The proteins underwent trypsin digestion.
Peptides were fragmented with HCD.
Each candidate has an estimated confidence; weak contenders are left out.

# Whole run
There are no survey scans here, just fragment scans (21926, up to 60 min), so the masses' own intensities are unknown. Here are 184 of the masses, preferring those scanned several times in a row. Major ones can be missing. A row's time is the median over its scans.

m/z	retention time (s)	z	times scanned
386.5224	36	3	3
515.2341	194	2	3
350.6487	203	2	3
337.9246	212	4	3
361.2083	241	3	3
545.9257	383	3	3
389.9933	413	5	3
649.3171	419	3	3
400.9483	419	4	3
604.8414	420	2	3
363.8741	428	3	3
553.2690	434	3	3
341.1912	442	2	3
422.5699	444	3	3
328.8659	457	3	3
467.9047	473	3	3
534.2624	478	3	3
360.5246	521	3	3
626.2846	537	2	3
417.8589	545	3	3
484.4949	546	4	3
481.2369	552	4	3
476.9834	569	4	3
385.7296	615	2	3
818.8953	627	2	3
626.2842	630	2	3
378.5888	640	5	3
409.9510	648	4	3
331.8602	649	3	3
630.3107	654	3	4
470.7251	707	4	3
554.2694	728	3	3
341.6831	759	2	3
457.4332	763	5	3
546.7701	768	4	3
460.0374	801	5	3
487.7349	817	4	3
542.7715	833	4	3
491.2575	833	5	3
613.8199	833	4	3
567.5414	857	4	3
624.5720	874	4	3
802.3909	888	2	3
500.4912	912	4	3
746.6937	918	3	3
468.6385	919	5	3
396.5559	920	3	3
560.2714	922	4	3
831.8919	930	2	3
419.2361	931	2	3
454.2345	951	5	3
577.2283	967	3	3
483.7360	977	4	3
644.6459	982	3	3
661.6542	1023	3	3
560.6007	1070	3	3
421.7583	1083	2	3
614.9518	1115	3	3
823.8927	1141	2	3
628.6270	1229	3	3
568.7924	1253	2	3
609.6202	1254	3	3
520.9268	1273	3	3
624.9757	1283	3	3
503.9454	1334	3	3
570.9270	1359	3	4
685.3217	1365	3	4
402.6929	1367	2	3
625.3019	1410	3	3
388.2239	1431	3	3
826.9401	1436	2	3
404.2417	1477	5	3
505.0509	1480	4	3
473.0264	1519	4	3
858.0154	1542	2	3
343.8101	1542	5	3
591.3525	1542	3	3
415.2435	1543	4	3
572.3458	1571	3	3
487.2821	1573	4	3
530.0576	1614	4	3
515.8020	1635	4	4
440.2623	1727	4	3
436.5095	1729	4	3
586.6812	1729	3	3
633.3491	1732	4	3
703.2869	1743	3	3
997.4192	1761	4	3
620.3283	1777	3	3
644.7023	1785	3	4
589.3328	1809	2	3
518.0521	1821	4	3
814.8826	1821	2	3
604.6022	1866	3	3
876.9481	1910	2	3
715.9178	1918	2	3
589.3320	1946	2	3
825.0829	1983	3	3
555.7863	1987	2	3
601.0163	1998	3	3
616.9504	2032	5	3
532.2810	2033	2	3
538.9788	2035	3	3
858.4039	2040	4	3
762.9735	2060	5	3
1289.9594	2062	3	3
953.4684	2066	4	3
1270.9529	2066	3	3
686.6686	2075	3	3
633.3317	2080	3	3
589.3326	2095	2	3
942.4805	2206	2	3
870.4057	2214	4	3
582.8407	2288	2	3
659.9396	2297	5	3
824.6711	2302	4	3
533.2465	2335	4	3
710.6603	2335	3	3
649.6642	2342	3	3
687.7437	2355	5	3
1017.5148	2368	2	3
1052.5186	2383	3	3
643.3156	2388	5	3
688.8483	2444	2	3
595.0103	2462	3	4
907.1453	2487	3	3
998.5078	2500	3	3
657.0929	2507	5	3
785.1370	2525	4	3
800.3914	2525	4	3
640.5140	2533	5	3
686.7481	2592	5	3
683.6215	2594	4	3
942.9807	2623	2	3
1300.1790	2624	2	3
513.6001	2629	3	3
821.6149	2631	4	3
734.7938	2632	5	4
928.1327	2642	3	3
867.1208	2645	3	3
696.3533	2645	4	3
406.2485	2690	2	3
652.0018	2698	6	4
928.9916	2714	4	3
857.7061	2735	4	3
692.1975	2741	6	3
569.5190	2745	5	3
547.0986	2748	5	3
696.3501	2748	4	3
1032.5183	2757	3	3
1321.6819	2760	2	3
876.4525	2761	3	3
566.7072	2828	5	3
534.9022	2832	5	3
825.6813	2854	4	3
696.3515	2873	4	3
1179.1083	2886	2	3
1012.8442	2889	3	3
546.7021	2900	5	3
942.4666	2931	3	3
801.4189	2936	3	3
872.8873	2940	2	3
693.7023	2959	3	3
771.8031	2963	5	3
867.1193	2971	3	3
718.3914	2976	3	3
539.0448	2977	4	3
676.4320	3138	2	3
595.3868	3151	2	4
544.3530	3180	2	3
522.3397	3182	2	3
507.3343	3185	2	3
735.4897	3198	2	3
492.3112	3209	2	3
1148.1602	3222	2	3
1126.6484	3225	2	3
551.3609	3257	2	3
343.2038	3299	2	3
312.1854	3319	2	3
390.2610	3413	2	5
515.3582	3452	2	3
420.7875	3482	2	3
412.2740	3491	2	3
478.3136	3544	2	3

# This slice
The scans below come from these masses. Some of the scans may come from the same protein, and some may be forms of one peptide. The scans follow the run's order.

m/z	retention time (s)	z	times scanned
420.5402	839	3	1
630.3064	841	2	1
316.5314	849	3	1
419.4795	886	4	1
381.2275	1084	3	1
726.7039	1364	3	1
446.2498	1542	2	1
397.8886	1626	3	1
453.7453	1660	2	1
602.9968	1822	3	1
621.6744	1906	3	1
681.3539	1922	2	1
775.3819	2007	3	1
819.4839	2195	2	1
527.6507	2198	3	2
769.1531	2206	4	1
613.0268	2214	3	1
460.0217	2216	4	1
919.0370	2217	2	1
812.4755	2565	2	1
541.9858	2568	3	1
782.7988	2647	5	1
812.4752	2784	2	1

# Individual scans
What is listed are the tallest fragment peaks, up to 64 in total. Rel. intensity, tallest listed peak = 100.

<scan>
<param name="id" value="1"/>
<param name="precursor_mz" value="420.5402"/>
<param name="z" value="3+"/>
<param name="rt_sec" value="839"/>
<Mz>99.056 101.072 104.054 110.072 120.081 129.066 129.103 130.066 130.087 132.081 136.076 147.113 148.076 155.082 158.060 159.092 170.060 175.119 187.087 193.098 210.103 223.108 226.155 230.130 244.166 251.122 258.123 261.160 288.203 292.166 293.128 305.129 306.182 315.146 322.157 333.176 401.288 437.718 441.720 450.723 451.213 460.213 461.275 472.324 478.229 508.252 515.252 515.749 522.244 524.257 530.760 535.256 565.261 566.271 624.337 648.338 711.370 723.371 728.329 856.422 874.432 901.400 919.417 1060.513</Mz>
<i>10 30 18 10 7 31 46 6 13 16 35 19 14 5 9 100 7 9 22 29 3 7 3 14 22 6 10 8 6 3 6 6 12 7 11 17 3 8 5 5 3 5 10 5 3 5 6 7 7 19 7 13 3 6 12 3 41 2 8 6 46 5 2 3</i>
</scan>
Assignments: 147.113 y1 +K, 333.176 y3 +GE, 461.275 y4 +K, 624.337 y5 +Y, 711.370 y6 +S, 874.432 y7 +Y, 437.718 y7++, 1060.513 y8 +W, 530.760 y8++, 129.066 b2 +AG, 129.103 y1-H2O, 130.087 y1-NH3, 856.422 y7-H2O, 522.244 y8-NH3++, 101.072 a2, 230.130 int. AW-CO, 258.123 int. AW, 292.166 int. YK, 315.146 int. GAW, 478.229 int. YKGE, 136.076 Y immonium, 159.092 W immonium
Assignment: AGAWYSYKGEK
Estimated probability: 99%

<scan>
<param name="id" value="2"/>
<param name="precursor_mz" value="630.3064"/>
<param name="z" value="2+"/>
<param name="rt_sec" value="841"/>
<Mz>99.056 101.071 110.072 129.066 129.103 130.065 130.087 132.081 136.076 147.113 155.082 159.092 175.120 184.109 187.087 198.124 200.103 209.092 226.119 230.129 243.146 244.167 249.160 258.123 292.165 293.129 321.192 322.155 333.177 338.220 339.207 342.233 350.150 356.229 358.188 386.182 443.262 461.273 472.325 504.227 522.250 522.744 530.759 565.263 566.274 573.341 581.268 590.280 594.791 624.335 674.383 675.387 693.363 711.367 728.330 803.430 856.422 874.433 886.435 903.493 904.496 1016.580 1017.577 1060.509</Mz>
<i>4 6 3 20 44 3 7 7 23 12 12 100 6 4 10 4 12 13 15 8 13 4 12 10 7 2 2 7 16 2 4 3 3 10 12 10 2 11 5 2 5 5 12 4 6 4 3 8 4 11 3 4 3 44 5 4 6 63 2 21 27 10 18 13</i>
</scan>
The same neutral mass as scan 1, in a different charge state and at about the same time. Shared peaks include that scan's y1, y3, y4, y5, y6, y7, y8 and y8++.
Assignments: 147.113 y1 +K, 333.177 y3 +GE, 461.273 y4 +K, 624.335 y5 +Y, 711.367 y6 +S, 874.433 y7 +Y, 1060.509 y8 +W, 530.759 y8++, 566.274 y9++ +A, 594.791 y10++ +G, 129.066 b2 +AG, 200.103 b3 +A, 386.182 b4 +W, 129.103 y1-H2O, 130.087 y1-NH3, 443.262 y4-H2O, 693.363 y6-H2O, 856.422 y7-H2O, 522.250 y8-NH3++, 101.071 a2, 358.188 a4, 230.129 int. AW-CO, 258.123 int. AW, 292.165 int. YK, 322.155 int. WY-CO, 350.150 int. WY, 136.076 Y immonium, 159.092 W immonium
Assignment: AGAWYSYKGEK
Estimated probability: 99%

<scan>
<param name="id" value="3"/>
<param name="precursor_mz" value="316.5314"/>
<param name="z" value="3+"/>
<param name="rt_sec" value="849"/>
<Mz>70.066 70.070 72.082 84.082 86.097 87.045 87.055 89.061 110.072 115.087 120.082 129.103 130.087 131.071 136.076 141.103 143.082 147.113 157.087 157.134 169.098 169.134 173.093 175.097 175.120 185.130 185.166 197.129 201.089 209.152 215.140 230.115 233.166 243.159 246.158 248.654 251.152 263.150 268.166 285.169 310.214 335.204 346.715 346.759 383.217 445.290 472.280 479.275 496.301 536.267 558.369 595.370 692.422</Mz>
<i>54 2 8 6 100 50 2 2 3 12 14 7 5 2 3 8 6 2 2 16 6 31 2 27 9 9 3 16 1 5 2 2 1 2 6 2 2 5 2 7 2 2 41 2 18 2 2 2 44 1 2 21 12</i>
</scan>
Assignments: 175.120 y1 +R, 246.158 y2 +A, 383.217 y3 +H, 496.301 y4 +L, 248.654 y4++, 595.370 y5 +V, 692.422 y6 +P, 346.715 y6++, 185.130 b2 +LA, 479.275 y4-NH3, 157.134 a2, 115.087 int. AA-CO, 141.103 int. AP-CO, 143.082 int. AA, 169.098 int. AP, 169.134 int. PV-CO, 197.129 int. PV, 251.152 int. LH, 268.166 int. APV, 310.214 int. PVL, 70.066 P immonium, 72.082 V immonium, 86.097 L/I immonium, 110.072 H immonium
Assignment: LAAPVLHAR
Estimated probability: 99%

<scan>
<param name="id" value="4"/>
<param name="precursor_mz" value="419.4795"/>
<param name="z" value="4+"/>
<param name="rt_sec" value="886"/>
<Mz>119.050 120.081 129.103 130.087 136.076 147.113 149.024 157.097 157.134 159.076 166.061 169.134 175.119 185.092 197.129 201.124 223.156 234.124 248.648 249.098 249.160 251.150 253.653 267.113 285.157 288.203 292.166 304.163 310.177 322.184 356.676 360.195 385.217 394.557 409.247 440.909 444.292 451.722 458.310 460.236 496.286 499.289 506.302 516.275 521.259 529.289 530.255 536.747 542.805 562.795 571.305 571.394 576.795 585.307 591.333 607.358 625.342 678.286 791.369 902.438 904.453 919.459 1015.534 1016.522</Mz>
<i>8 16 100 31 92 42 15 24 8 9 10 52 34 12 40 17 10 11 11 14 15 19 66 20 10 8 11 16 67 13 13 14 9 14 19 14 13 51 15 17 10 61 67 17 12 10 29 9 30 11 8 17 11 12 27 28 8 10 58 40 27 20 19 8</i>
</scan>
Assignments: 147.113 y1 +K, 310.177 y2 +Y, 409.247 y3 +V, 506.302 y4 +P, 253.653 y4++, 322.184 y5++ +H, 516.275 y12+++, 919.459 b7, 460.236 b7++, 585.307 b9++ +LH, 129.103 y1-H2O, 130.087 y1-NH3, 292.166 y2-H2O, 1016.522 y8-H2O, 496.286 b4-NH3, 248.648 b4-NH3++, 902.438 b7-NH3, 451.722 b7-NH3++, 1015.534 b8-NH3, 576.795 b9-NH3++, 169.134 int. PV-CO, 197.129 int. PV, 223.156 int. LH-CO, 251.150 int. LH, 360.195 int. PVY, 385.217 int. LRD, 136.076 Y immonium
Assignment: KLRDQYDLHPVYK
Estimated probability: 99%

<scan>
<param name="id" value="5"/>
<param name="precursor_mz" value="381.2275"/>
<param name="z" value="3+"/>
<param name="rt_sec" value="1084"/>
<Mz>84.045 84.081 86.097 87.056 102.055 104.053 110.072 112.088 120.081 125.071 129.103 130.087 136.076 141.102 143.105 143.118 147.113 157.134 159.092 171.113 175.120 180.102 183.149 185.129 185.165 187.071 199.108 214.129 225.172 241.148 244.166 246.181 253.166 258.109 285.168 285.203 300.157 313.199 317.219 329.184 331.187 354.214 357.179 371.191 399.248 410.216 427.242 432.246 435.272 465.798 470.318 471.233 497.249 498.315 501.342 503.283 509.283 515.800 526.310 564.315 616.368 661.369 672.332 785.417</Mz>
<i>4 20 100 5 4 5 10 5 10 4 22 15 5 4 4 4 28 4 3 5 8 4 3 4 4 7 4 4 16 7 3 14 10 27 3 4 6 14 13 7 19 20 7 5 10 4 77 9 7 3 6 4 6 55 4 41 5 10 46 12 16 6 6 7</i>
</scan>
Assignments: 147.113 y1 +K, 246.181 y2 +V, 317.219 y3 +A, 432.246 y4 +D, 503.283 y5 +A, 616.368 y6 +L, 214.129 b2 +RG, 313.199 b3 +V, 427.242 b4 +N, 526.310 b5 +V, 129.103 y1-H2O, 130.087 y1-NH3, 410.216 b4-NH3, 509.283 b5-NH3, 285.203 a3, 399.248 a4, 498.315 a5, 143.118 int. AV-CO, 157.134 int. LA-CO, 171.113 int. AV, 185.129 int. LA, 187.071 int. AD, 258.109 int. ADA, 300.157 int. LAD, 357.179 int. ADAV, 371.191 int. LADA, 84.081 K-NH3 immonium, 86.097 L/I immonium, 87.056 N immonium, 112.088 R-NH3 immonium
Assignment: RGVNVLADAVK
Estimated probability: 99%

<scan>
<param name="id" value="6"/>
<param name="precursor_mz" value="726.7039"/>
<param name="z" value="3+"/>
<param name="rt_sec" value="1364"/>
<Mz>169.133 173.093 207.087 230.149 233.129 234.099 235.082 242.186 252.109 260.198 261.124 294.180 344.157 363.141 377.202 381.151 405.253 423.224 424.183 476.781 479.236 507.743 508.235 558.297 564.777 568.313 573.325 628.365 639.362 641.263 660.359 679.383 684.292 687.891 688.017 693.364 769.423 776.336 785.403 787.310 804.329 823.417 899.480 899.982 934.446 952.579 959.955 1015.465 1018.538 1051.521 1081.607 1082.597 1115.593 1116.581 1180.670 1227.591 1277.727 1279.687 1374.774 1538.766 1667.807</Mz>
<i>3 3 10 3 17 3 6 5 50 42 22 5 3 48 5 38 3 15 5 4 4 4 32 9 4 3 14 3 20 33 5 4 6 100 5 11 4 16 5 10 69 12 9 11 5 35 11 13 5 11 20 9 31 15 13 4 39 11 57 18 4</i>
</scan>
Assignments: 260.198 y2 +LK, 628.365 y6, 476.781 y9++ +PAR, 1081.607 y10 +E, 1180.670 y11 +V, 1277.727 y12 +P, 639.362 y12++, 1374.774 y13 +P, 687.891 y13++, 769.423 y14++ +Y, 899.480 y16++ +PY, 252.109 b2 +HN, 381.151 b3 +E, 641.263 b5 +PY, 804.329 b6 +Y, 959.955 b17++, 242.186 y2-H2O, 679.383 y13-NH3++, 234.099 b2-H2O, 235.082 b2-NH3, 363.141 b3-H2O, 787.310 b6-NH3, 776.336 a6, 233.129 int. PY-CO, 261.124 int. PY, 294.180 int. PPV, 423.224 int. PPVE, 424.183 int. PYY, 899.982 y16++ isotope
Assignment: HNEPYYPPVEPARPVGDLK
Estimated probability: 99%

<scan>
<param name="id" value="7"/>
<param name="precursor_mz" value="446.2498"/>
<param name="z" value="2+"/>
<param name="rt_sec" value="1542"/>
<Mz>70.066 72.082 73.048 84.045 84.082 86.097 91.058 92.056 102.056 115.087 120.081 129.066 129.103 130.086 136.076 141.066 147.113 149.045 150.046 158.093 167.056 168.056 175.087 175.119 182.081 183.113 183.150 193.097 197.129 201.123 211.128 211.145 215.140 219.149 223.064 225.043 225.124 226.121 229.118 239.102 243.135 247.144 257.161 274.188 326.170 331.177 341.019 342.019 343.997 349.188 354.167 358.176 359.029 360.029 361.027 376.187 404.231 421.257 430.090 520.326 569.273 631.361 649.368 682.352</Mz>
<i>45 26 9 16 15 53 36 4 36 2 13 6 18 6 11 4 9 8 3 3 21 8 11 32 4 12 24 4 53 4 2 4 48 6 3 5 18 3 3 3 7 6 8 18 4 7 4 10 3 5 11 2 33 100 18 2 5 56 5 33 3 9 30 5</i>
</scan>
Assignments: 175.119 y1 +R, 274.188 y2 +V, 421.257 y3 +F, 520.326 y4 +V, 649.368 y5 +E, 243.135 b2 +EL, 158.093 y1-NH3, 257.161 y2-NH3, 404.231 y3-NH3, 631.361 y5-H2O, 225.124 b2-H2O, 354.167 b3-H2O, 102.056 a1, 215.140 a2, 201.123 int. EV-CO, 219.149 int. VF-CO, 229.118 int. EV, 247.144 int. VF, 358.176 int. EVF-H2O, 376.187 int. EVF, 72.082 V immonium, 84.045 E-H2O immonium, 86.097 L/I immonium, 120.081 F immonium
Assignment: ELEVFVR
Estimated probability: 99%

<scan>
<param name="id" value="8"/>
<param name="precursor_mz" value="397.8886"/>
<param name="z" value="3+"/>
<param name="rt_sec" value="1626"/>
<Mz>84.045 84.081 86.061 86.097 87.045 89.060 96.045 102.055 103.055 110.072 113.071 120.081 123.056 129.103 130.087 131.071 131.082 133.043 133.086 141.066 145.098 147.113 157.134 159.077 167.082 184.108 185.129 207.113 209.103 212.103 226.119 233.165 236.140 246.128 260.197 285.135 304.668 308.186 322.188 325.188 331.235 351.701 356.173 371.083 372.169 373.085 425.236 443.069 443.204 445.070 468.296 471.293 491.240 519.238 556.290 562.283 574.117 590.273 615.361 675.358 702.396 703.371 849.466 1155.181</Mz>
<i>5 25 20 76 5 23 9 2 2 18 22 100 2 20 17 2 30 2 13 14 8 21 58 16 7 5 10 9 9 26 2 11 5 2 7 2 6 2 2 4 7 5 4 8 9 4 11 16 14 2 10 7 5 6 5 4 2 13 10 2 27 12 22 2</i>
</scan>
Assignments: 147.113 y1 +K, 260.197 y2 +I, 331.235 y3 +A, 468.296 y4 +H, 615.361 y5 +F, 308.186 y5++, 702.396 y6 +S, 351.701 y6++, 849.466 y7 +F, 425.236 y7++, 159.077 b2 +GT, 129.103 y1-H2O, 130.087 y1-NH3, 141.066 b2-H2O, 212.103 b3-H2O, 325.188 b4-H2O, 131.082 a2, 157.134 int. AI-CO, 185.129 int. AI, 209.103 int. HA, 285.135 int. FH, 322.188 int. HAI, 356.173 int. FHA, 372.169 int. SFH, 443.204 int. SFHA, 519.238 int. FSFH, 84.081 K-NH3 immonium, 86.097 L/I immonium, 110.072 H immonium, 120.081 F immonium
Assignment: GTAIFSFHAIK
Estimated probability: 99%

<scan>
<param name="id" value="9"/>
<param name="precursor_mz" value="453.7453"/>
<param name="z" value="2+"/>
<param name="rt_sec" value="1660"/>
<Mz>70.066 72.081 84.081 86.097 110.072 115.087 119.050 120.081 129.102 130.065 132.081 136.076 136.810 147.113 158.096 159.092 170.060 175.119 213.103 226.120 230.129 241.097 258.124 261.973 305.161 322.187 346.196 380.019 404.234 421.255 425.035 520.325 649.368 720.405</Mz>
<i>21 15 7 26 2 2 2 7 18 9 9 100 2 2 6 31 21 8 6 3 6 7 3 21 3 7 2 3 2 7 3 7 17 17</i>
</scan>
Assignments: 175.119 y1 +R, 322.187 y2 +F, 421.255 y3 +V, 520.325 y4 +V, 649.368 y5 +E, 720.405 y6 +A, 258.124 b2 +WA, 305.161 y2-NH3, 404.234 y3-NH3, 230.129 a2, 72.081 V immonium, 120.081 F immonium, 159.092 W immonium
Assignment: WAEVVFR
Estimated probability: 99%

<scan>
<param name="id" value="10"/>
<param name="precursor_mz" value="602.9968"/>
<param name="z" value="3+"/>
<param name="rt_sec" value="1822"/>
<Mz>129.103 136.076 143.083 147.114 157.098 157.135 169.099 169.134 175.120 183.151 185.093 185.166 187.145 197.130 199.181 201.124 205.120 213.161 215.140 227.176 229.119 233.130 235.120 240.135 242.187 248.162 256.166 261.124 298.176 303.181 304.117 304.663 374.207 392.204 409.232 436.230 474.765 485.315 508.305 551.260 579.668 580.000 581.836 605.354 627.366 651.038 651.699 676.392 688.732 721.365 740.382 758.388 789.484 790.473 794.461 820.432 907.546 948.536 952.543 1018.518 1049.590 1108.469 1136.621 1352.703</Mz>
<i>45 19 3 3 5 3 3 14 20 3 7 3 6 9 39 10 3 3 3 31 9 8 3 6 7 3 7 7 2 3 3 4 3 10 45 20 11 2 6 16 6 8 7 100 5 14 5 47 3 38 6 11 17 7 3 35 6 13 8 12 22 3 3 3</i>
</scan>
Assignments: 175.120 y1 +R, 409.232 y3 +PH, 205.120 y3++, 508.305 y4 +V, 605.354 y5 +P, 303.181 y5++, 676.392 y6 +A, 789.484 y7 +L, 952.543 y8 +Y, 1049.590 y9 +P, 1136.621 y10 +S, 1352.703 y12 +TD, 227.176 b2 +LL, 1018.518 b9, 392.204 y3-NH3, 740.382 b7-H2O, 199.181 a2, 157.098 int. SP-CO, 169.099 int. AP, 169.134 int. PV-CO, 185.093 int. SP, 185.166 int. LV-CO, 197.130 int. PV, 201.124 int. VE-CO, 213.161 int. LV, 229.119 int. VE, 233.130 int. PY-CO, 235.120 int. PH, 261.124 int. PY, 304.117 int. TDS, 374.207 int. PYL, 136.076 Y immonium
Assignment: LLVETDSPYLAPVPHR
Estimated probability: 99%

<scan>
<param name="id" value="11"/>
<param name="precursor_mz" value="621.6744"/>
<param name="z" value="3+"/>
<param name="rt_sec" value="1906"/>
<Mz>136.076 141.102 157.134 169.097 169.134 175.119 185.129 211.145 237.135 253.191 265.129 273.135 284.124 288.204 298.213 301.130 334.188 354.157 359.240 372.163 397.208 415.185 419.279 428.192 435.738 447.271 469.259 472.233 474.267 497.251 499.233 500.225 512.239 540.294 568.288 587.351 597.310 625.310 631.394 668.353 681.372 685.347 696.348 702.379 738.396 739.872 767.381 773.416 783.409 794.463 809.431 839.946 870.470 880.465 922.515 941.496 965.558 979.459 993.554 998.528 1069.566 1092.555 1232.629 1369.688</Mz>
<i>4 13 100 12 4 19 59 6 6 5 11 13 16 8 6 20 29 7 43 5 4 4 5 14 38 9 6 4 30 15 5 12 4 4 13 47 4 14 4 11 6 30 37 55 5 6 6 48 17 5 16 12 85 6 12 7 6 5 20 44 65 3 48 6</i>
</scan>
Assignments: 175.119 y1 +R, 288.204 y2 +I, 359.240 y3 +A, 474.267 y4 +N(+0.98), 587.351 y5 +I, 702.379 y6 +D, 773.416 y7 +A, 870.470 y8 +P, 435.738 y8++, 998.528 y10 +GA, 1069.566 y11 +A, 1232.629 y12 +Y, 1369.688 y13 +H, 685.347 y13++, 783.409 y15++ +PV, 839.946 y16++ +I, 185.129 b2 +AI, 298.213 b3 +I, 631.394 b6 +PVH, 794.463 b7 +Y, 922.515 b9 +AG, 993.554 b10 +A, 157.134 a2, 965.558 a10, 141.102 int. AP-CO, 169.097 int. AP, 211.145 int. IP, 237.135 int. VH, 273.135 int. HY-CO, 284.124 int. PAD, 301.130 int. HY, 334.188 int. PVH, 397.208 int. PADI, 415.185 int. ADIN(+0.98), 447.271 int. IPVH, 497.251 int. PVHY, 512.239 int. PADIN(+0.98), 568.288 int. PVHYA, 625.310 int. PVHYAG, 136.076 Y immonium
Assignment: AIIPVHYAGAPADIN(+0.98)AIR
Estimated probability: 99%

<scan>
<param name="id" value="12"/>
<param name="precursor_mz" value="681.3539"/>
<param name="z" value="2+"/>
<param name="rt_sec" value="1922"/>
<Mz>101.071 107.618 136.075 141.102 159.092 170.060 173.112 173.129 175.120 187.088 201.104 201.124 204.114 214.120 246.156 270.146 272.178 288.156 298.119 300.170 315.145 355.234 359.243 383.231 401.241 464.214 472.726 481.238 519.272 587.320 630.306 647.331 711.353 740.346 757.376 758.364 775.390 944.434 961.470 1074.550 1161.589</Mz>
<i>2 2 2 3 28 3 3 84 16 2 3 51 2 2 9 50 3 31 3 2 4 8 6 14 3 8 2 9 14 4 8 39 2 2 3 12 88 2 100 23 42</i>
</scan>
Assignments: 175.120 y1 +R, 246.156 y2 +A, 359.243 y3 +L, 519.272 y4 +C(+57.02), 647.331 y5 +Q, 775.390 y6 +Q, 961.470 y7 +W, 481.238 y7++, 1074.550 y8 +L, 1161.589 y9 +S, 201.124 b2 +SL, 288.156 b3 +S, 401.241 b4 +L, 587.320 b5 +W, 630.306 y5-NH3, 758.364 y6-NH3, 944.434 y7-NH3, 472.726 y7-NH3++, 270.146 b3-H2O, 383.231 b4-H2O, 173.129 a2, 272.178 int. LW-CO, 300.170 int. LW, 315.145 int. WQ, 101.071 Q immonium, 159.092 W immonium
Assignment: SLSLWQQC(+57.02)LAR
Estimated probability: 99%

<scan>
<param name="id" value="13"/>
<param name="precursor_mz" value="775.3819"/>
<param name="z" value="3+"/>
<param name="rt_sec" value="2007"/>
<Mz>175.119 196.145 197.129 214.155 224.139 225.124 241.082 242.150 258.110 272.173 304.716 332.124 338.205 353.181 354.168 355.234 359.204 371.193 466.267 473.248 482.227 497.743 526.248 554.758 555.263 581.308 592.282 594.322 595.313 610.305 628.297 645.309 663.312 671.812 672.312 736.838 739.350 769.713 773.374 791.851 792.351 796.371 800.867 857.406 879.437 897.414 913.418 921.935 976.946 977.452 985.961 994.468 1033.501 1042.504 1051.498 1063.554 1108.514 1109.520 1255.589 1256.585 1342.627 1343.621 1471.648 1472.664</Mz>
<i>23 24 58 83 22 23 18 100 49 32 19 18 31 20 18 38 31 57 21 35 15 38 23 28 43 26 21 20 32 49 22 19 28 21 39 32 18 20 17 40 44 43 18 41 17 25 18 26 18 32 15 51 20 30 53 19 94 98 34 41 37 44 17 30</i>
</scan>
Assignments: 175.119 y1 +R, 272.173 y2 +P, 359.204 y3 +S, 473.248 y4 +N, 610.305 y5 +H, 739.350 y6 +E, 796.371 y7 +G, 897.414 y8 +T, 994.468 y9 +P, 497.743 y9++, 1051.498 y10 +G, 526.248 y10++, 1108.514 y11 +G, 554.758 y11++, 1255.589 y12 +F, 628.297 y12++, 1342.627 y13 +S, 671.812 y13++, 1471.648 y14 +E, 242.150 b2 +QL, 355.234 b3 +L, 977.452 y9-NH3, 791.851 y15-NH3++, 976.946 y18-NH3++, 224.139 b2-H2O, 225.124 b2-NH3, 338.205 b3-NH3, 466.267 b4-NH3, 594.322 b5-H2O, 595.313 b5-NH3, 214.155 a2, 769.713 precursor-NH3+++, 258.110 int. QE, 353.181 int. LQE-H2O, 371.193 int. LQE, 792.351 y15-NH3++ isotope, 1109.520 y11 isotope, 1256.585 y12 isotope, 1343.621 y13 isotope
Assignment: QLLQELQESFGGPTGEHNSPR
Estimated probability: 99%

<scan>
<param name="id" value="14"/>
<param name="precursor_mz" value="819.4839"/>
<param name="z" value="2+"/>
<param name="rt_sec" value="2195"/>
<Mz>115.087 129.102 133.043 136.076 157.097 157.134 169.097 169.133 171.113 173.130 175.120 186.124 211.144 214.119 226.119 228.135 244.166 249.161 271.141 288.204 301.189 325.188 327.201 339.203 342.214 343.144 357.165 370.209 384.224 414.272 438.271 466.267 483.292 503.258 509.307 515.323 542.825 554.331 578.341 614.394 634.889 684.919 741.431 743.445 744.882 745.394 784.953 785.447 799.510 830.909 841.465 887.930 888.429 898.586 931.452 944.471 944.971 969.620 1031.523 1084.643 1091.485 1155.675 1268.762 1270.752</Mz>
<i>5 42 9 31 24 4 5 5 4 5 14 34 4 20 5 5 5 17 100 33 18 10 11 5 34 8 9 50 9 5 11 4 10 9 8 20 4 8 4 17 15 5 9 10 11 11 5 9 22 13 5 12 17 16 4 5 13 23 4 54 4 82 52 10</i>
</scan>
Assignments: 244.166 y2 +PK, 301.189 y3 +G, 414.272 y4 +L, 515.323 y5 +T, 614.394 y6 +V, 799.510 y7 +K(+57.02), 898.586 y8 +V, 969.620 y9 +A, 1084.643 y10 +D, 542.825 y10++, 1155.675 y11 +A, 578.341 y11++, 1268.762 y12 +L, 634.889 y12++, 741.431 y14++ +NV, 157.097 b2 +GV, 271.141 b3 +N, 370.209 b4 +V, 483.292 b5 +L, 554.331 b6 +A, 466.267 b5-NH3, 129.102 a2, 342.214 a4, 171.113 int. AV, 186.124 int. VN-CO, 214.119 int. VN, 327.201 int. NVL
Assignment: GVNVLADAVK(+57.02)VTLGPK
Estimated probability: 90%

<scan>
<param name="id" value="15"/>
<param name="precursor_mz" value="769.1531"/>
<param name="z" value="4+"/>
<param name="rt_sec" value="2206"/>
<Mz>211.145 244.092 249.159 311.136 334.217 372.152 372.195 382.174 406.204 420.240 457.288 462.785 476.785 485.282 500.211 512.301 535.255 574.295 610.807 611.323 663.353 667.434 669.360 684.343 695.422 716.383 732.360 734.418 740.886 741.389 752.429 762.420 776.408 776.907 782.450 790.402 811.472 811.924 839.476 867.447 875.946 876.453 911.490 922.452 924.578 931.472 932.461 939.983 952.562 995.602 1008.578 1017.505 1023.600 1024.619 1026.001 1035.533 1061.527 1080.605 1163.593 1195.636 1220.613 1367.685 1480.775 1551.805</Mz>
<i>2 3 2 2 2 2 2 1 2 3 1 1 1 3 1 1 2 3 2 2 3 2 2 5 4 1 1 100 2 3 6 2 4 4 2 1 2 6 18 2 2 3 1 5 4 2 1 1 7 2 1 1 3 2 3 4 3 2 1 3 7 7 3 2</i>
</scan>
Assignments: 535.255 y5, 663.353 y6 +K, 762.420 y7 +V, 922.452 y8 +C(+57.02), 1035.533 y9 +L, 1163.593 y10 +Q, 1220.613 y11 +G, 610.807 y11++, 1367.685 y12 +F, 684.343 y12++, 1480.775 y13 +L, 740.886 y13++, 1551.805 y14 +A, 776.408 y14++, 811.924 y15++ +A, 875.946 y16++ +Q, 939.983 y17++ +Q, 1026.001 y19++ +GD, 1061.527 y20++ +A, 372.195 b4, 485.282 b5 +I, 695.422 b7 +PI, 782.450 b8 +S, 839.476 b9 +G, 420.240 b9++, 952.562 b10 +I, 476.785 b10++, 1023.600 b11 +A, 512.301 b11++, 1080.605 b12 +G, 1195.636 b13 +D, 867.447 y16-NH3++, 931.472 y17-NH3++, 457.288 a5, 995.602 a11, 211.145 int. IP, 244.092 int. DQ, 372.152 int. DQQ, 741.389 y13++ isotope, 776.907 y14++ isotope, 876.453 y16++ isotope
Assignment: GGTRIPISGIAGDQQAALFGQLC(+57.02)VKEGMAK
Estimated probability: 99%

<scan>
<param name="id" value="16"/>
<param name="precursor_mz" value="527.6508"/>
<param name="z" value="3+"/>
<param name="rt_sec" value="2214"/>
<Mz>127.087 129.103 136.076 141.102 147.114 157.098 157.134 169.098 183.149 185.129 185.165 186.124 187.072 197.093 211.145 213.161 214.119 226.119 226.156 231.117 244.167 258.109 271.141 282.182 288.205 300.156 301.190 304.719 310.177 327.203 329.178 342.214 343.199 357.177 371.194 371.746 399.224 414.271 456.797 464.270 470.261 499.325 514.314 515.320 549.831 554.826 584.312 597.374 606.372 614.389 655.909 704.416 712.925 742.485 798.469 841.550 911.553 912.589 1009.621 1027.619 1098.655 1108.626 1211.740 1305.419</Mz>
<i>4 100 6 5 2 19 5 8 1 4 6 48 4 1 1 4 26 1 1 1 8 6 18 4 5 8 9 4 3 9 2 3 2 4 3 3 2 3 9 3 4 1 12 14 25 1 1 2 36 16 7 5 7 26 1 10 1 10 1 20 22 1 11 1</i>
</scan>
Against scan 14, this peptide measures about 57.02 Da lighter. Recurring here: scan 14's b2, b3, y2, y3, y4, y5 and y6. Moved by the same mass, divided by the ion's charge: scan 14's y7 to 742.485, y8 to 841.550, y9 to 912.589, y10 to 1027.619, y10++ to 514.314.
Assignments: 147.114 y1 +K, 244.167 y2 +P, 301.190 y3 +G, 414.271 y4 +L, 515.320 y5 +T, 614.389 y6 +V, 742.485 y7 +K, 371.746 y7++, 841.550 y8 +V, 912.589 y9 +A, 456.797 y9++, 1027.619 y10 +D, 514.314 y10++, 1098.655 y11 +A, 549.831 y11++, 1211.740 y12 +L, 606.372 y12++, 655.909 y13++ +V, 712.925 y14++ +N, 157.098 b2 +GV, 271.141 b3 +N, 226.156 y2-H2O, 597.374 y12-H2O++, 704.416 y14-NH3++, 129.103 a2, 157.134 int. LA-CO, 185.129 int. LA, 185.165 int. VL-CO, 186.124 int. VN-CO, 187.072 int. AD, 213.161 int. VL, 214.119 int. VN, 258.109 int. ADA, 300.156 int. LAD, 327.203 int. NVL, 357.177 int. ADAV, 371.194 int. LADA, 399.224 int. VLAD
Assignment: GVNVLADAVKVTLGPK
Estimated probability: 99%

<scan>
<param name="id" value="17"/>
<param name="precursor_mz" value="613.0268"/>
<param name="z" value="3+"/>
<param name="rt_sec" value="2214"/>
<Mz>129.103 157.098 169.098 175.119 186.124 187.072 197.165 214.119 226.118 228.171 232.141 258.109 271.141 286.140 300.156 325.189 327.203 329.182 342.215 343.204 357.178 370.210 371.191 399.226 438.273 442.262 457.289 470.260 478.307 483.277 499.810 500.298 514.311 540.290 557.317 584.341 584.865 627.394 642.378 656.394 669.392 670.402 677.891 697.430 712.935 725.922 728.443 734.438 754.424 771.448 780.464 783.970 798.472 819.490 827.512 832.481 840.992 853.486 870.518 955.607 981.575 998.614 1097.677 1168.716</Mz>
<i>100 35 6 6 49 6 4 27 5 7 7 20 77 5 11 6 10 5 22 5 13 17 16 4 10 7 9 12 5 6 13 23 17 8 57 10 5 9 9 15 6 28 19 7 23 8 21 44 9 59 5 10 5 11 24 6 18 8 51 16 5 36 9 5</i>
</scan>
Assignments: no assignments
Assignment: none found

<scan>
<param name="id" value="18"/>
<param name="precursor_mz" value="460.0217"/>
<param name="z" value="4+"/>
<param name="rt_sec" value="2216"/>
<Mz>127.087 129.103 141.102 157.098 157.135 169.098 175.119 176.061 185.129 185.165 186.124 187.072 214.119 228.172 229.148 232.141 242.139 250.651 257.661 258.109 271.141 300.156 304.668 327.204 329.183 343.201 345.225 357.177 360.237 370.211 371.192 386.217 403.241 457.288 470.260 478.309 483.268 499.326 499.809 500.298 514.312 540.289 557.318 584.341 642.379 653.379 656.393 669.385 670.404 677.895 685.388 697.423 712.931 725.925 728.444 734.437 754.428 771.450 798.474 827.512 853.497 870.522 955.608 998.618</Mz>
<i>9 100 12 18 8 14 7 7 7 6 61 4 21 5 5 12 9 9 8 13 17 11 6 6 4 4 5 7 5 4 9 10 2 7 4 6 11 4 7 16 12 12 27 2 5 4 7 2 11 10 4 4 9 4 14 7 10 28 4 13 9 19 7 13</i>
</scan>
Assignments: no assignments
Assignment: not identified

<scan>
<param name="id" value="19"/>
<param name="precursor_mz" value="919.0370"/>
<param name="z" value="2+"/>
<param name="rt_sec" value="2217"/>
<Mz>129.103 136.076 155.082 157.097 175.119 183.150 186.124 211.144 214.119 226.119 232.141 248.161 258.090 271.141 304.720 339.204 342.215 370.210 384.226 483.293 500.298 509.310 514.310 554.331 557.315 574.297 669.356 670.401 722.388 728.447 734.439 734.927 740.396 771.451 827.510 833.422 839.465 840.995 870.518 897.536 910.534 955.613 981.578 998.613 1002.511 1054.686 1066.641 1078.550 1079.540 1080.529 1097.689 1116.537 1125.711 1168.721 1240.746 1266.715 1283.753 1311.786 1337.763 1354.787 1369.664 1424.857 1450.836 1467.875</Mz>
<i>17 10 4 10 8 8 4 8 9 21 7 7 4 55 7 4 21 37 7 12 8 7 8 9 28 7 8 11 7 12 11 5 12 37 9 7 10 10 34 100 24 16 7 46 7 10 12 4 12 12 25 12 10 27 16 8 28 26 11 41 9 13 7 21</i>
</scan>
Against scan 14, this peptide measures about 199.11 Da heavier. The peaks in common include that scan's b2, b3, b4, b5 and b6. Shifted by that mass: scan 14's y3 to 500.298 (y4 here), y7 to 998.613 (y9 here), y8 to 1097.689 (y10 here), y9 to 1168.721 (y11 here), y10 to 1283.753 (y12 here).
Assignments: 175.119 y1 +R, 232.141 y2 +G, 500.298 y4 +PK(+43.01), 557.315 y5 +G, 670.401 y6 +L, 771.451 y7 +T, 870.518 y8 +V, 998.613 y9 +K, 1097.689 y10 +V, 1168.721 y11 +A, 1283.753 y12 +D, 1354.787 y13 +A, 1467.875 y14 +L, 734.439 y14++, 840.995 y16++ +NV, 157.097 b2 +GV, 271.141 b3 +N, 370.210 b4 +V, 483.293 b5 +L, 554.331 b6 +A, 669.356 b7 +D, 740.396 b8 +A, 839.465 b9 +V, 981.578 y9-NH3, 1266.715 y12-NH3, 1450.836 y14-NH3, 722.388 b8-H2O, 129.103 a2, 342.215 a4, 910.534 precursor-NH3++, 155.082 int. GP, 186.124 int. VN-CO, 214.119 int. VN
Assignment: GVNVLADAVKVTLGPK(+43.01)GR
Estimated probability: 90%

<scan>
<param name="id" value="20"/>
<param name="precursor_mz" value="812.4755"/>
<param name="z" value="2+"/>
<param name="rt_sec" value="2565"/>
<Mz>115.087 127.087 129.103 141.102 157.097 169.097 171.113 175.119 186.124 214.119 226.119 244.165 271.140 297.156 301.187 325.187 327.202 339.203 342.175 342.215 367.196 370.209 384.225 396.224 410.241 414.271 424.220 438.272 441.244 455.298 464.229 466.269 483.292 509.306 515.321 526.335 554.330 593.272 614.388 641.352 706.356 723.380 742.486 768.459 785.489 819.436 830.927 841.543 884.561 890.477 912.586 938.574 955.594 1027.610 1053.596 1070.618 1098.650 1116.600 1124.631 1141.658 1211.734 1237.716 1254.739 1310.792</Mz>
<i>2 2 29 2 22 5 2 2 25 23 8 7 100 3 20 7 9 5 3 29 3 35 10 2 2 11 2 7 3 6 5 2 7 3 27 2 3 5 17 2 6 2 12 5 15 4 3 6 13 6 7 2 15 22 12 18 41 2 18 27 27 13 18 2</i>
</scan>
Against scan 14, this peptide measures about 14.02 Da lighter. Recurring here: scan 14's b4, b5, b6, y2, y3, y4, y5 and y6. Moved by the same mass: scan 14's y7 to 785.489, y8 to 884.561, y9 to 955.594, y10 to 1070.618, y11 to 1141.658.
Assignments: 244.165 y2 +PK, 301.187 y3 +G, 414.271 y4 +L, 515.321 y5 +T, 614.388 y6 +V, 785.489 y7 +K(+43.01), 884.561 y8 +V, 955.594 y9 +A, 1070.618 y10 +D, 1141.658 y11 +A, 1254.739 y12 +L, 157.097 b2 +GV, 271.140 b3 +N, 370.209 b4 +V, 483.292 b5 +L, 554.330 b6 +A, 768.459 y7-NH3, 938.574 y9-NH3, 1053.596 y10-NH3, 1124.631 y11-NH3, 1237.716 y12-NH3, 466.269 b5-NH3, 129.103 a2, 342.215 a4, 455.298 a5, 526.335 a6, 171.113 int. AV, 186.124 int. VN-CO, 214.119 int. VN, 327.202 int. NVL
Assignment: GVNVLADAVK(+43.01)VTLGPK
Estimated probability: 90%

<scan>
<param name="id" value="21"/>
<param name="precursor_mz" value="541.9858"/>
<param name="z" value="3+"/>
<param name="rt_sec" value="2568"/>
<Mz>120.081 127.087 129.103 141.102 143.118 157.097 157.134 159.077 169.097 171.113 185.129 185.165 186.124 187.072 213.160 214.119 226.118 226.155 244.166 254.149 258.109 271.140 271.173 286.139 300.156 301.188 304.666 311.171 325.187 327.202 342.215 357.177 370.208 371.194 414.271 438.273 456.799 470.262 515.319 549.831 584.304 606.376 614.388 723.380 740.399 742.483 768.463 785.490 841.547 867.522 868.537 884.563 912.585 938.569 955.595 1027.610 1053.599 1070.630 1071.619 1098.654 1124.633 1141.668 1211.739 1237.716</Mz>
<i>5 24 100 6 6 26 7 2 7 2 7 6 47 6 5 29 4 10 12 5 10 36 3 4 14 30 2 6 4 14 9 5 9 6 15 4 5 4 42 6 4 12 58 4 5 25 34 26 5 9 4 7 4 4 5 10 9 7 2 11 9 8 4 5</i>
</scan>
The same neutral mass and time as scan 20, whose y4, y5, y6, y7, y8, y9, y10 and y11 recur. So this is probably the same peptide, although on its own this scan gives no match.
Assignments: no assignments
Assignment: unassigned

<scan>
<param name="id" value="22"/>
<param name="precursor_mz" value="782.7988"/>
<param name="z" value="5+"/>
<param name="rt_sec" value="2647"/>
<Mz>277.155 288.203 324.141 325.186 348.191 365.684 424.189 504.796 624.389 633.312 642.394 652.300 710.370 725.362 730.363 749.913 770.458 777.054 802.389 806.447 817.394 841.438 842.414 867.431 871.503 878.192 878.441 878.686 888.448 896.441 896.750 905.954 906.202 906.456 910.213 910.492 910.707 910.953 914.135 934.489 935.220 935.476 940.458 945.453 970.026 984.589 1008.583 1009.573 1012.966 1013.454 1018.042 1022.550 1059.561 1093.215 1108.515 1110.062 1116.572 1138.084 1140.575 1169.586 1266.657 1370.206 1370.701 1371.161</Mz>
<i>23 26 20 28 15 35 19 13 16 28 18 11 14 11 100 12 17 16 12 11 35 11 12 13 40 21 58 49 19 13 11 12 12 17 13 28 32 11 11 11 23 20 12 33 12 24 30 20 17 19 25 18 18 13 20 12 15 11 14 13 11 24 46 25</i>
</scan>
Assignments: 633.312 y5, 730.363 y6 +P, 365.684 y6++, 817.394 y7 +S, 945.453 y9 +GA, 1108.515 y10 +Y, 1370.206 y24++, 1116.572 y29+++, 1370.701 y24++ isotope
Assignment: SLSNSAATLWHPEAHFDWVRPGIILYGASPSGQWR via the M+3 peak
Estimated probability: 60%

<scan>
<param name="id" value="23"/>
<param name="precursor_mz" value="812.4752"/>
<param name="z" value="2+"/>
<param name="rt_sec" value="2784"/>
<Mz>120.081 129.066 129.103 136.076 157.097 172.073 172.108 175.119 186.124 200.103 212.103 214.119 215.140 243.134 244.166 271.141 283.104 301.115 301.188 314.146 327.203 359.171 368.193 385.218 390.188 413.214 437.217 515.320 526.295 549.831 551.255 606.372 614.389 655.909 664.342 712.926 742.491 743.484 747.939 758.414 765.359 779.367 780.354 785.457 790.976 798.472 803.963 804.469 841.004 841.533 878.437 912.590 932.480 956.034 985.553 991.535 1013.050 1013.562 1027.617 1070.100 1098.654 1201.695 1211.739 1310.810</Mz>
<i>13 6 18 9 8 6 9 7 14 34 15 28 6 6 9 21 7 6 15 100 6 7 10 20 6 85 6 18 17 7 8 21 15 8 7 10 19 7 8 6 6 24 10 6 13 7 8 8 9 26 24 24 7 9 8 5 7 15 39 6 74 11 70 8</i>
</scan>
Same precursor as scan 20, but 4 min later. A modification may sit on another residue here, which would move the fragments between the two sites. Shared peaks include scan 20's y2, y3, y5 and y6.
Assignments: 244.166 y2 +PK, 301.188 y3 +G, 515.320 y5 +TL, 614.389 y6 +V, 742.491 y7 +K, 912.590 y9 +AV, 1027.617 y10 +D, 1098.654 y11 +A, 549.831 y11++, 1211.739 y12 +L, 606.372 y12++, 1310.810 y13 +V, 655.909 y13++, 712.926 y14++ +N, 200.103 b2 +(+43.01)-GV, 314.146 b3 +N, 413.214 b4 +V, 526.295 b5 +L, 129.103 y1-H2O, 172.108 a2, 385.218 a4, 803.963 precursor-NH3++, 186.124 int. VN-CO, 214.119 int. VN, 215.140 int. TL, 327.203 int. NVL, 804.469 precursor-NH3++ isotope
Assignment: (+43.01)-GVNVLADAVKVTLGPK
Estimated probability: 85%

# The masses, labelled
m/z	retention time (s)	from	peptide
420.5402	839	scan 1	AGAWYSYKGEK
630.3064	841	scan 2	AGAWYSYKGEK
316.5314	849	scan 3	LAAPVLHAR
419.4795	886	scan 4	KLRDQYDLHPVYK
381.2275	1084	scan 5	RGVNVLADAVK
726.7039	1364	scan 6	HNEPYYPPVEPARPVGDLK
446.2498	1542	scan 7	ELEVFVR
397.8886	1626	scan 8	GTAIFSFHAIK
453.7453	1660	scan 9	WAEVVFR
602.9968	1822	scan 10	LLVETDSPYLAPVPHR
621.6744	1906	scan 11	AIIPVHYAGAPADIN(+0.98)AIR
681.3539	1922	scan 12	SLSLWQQC(+57.02)LAR
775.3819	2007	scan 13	QLLQELQESFGGPTGEHNSPR
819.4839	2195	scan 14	GVNVLADAVK(+57.02)VTLGPK
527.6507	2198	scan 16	GVNVLADAVKVTLGPK
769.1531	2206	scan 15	GGTRIPISGIAGDQQAALFGQLC(+57.02)VKEGMAK
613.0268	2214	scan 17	unassigned
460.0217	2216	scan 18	unassigned
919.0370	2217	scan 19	GVNVLADAVKVTLGPK(+43.01)GR
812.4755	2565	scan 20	GVNVLADAVK(+43.01)VTLGPK
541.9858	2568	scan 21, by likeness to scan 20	GVNVLADAVK(+43.01)VTLGPK
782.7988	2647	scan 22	SLSNSAATLWHPEAHFDWVRPGIILYGASPSGQWR via the M+3 peak (uncertain)
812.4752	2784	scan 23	(+43.01)-GVNVLADAVKVTLGPK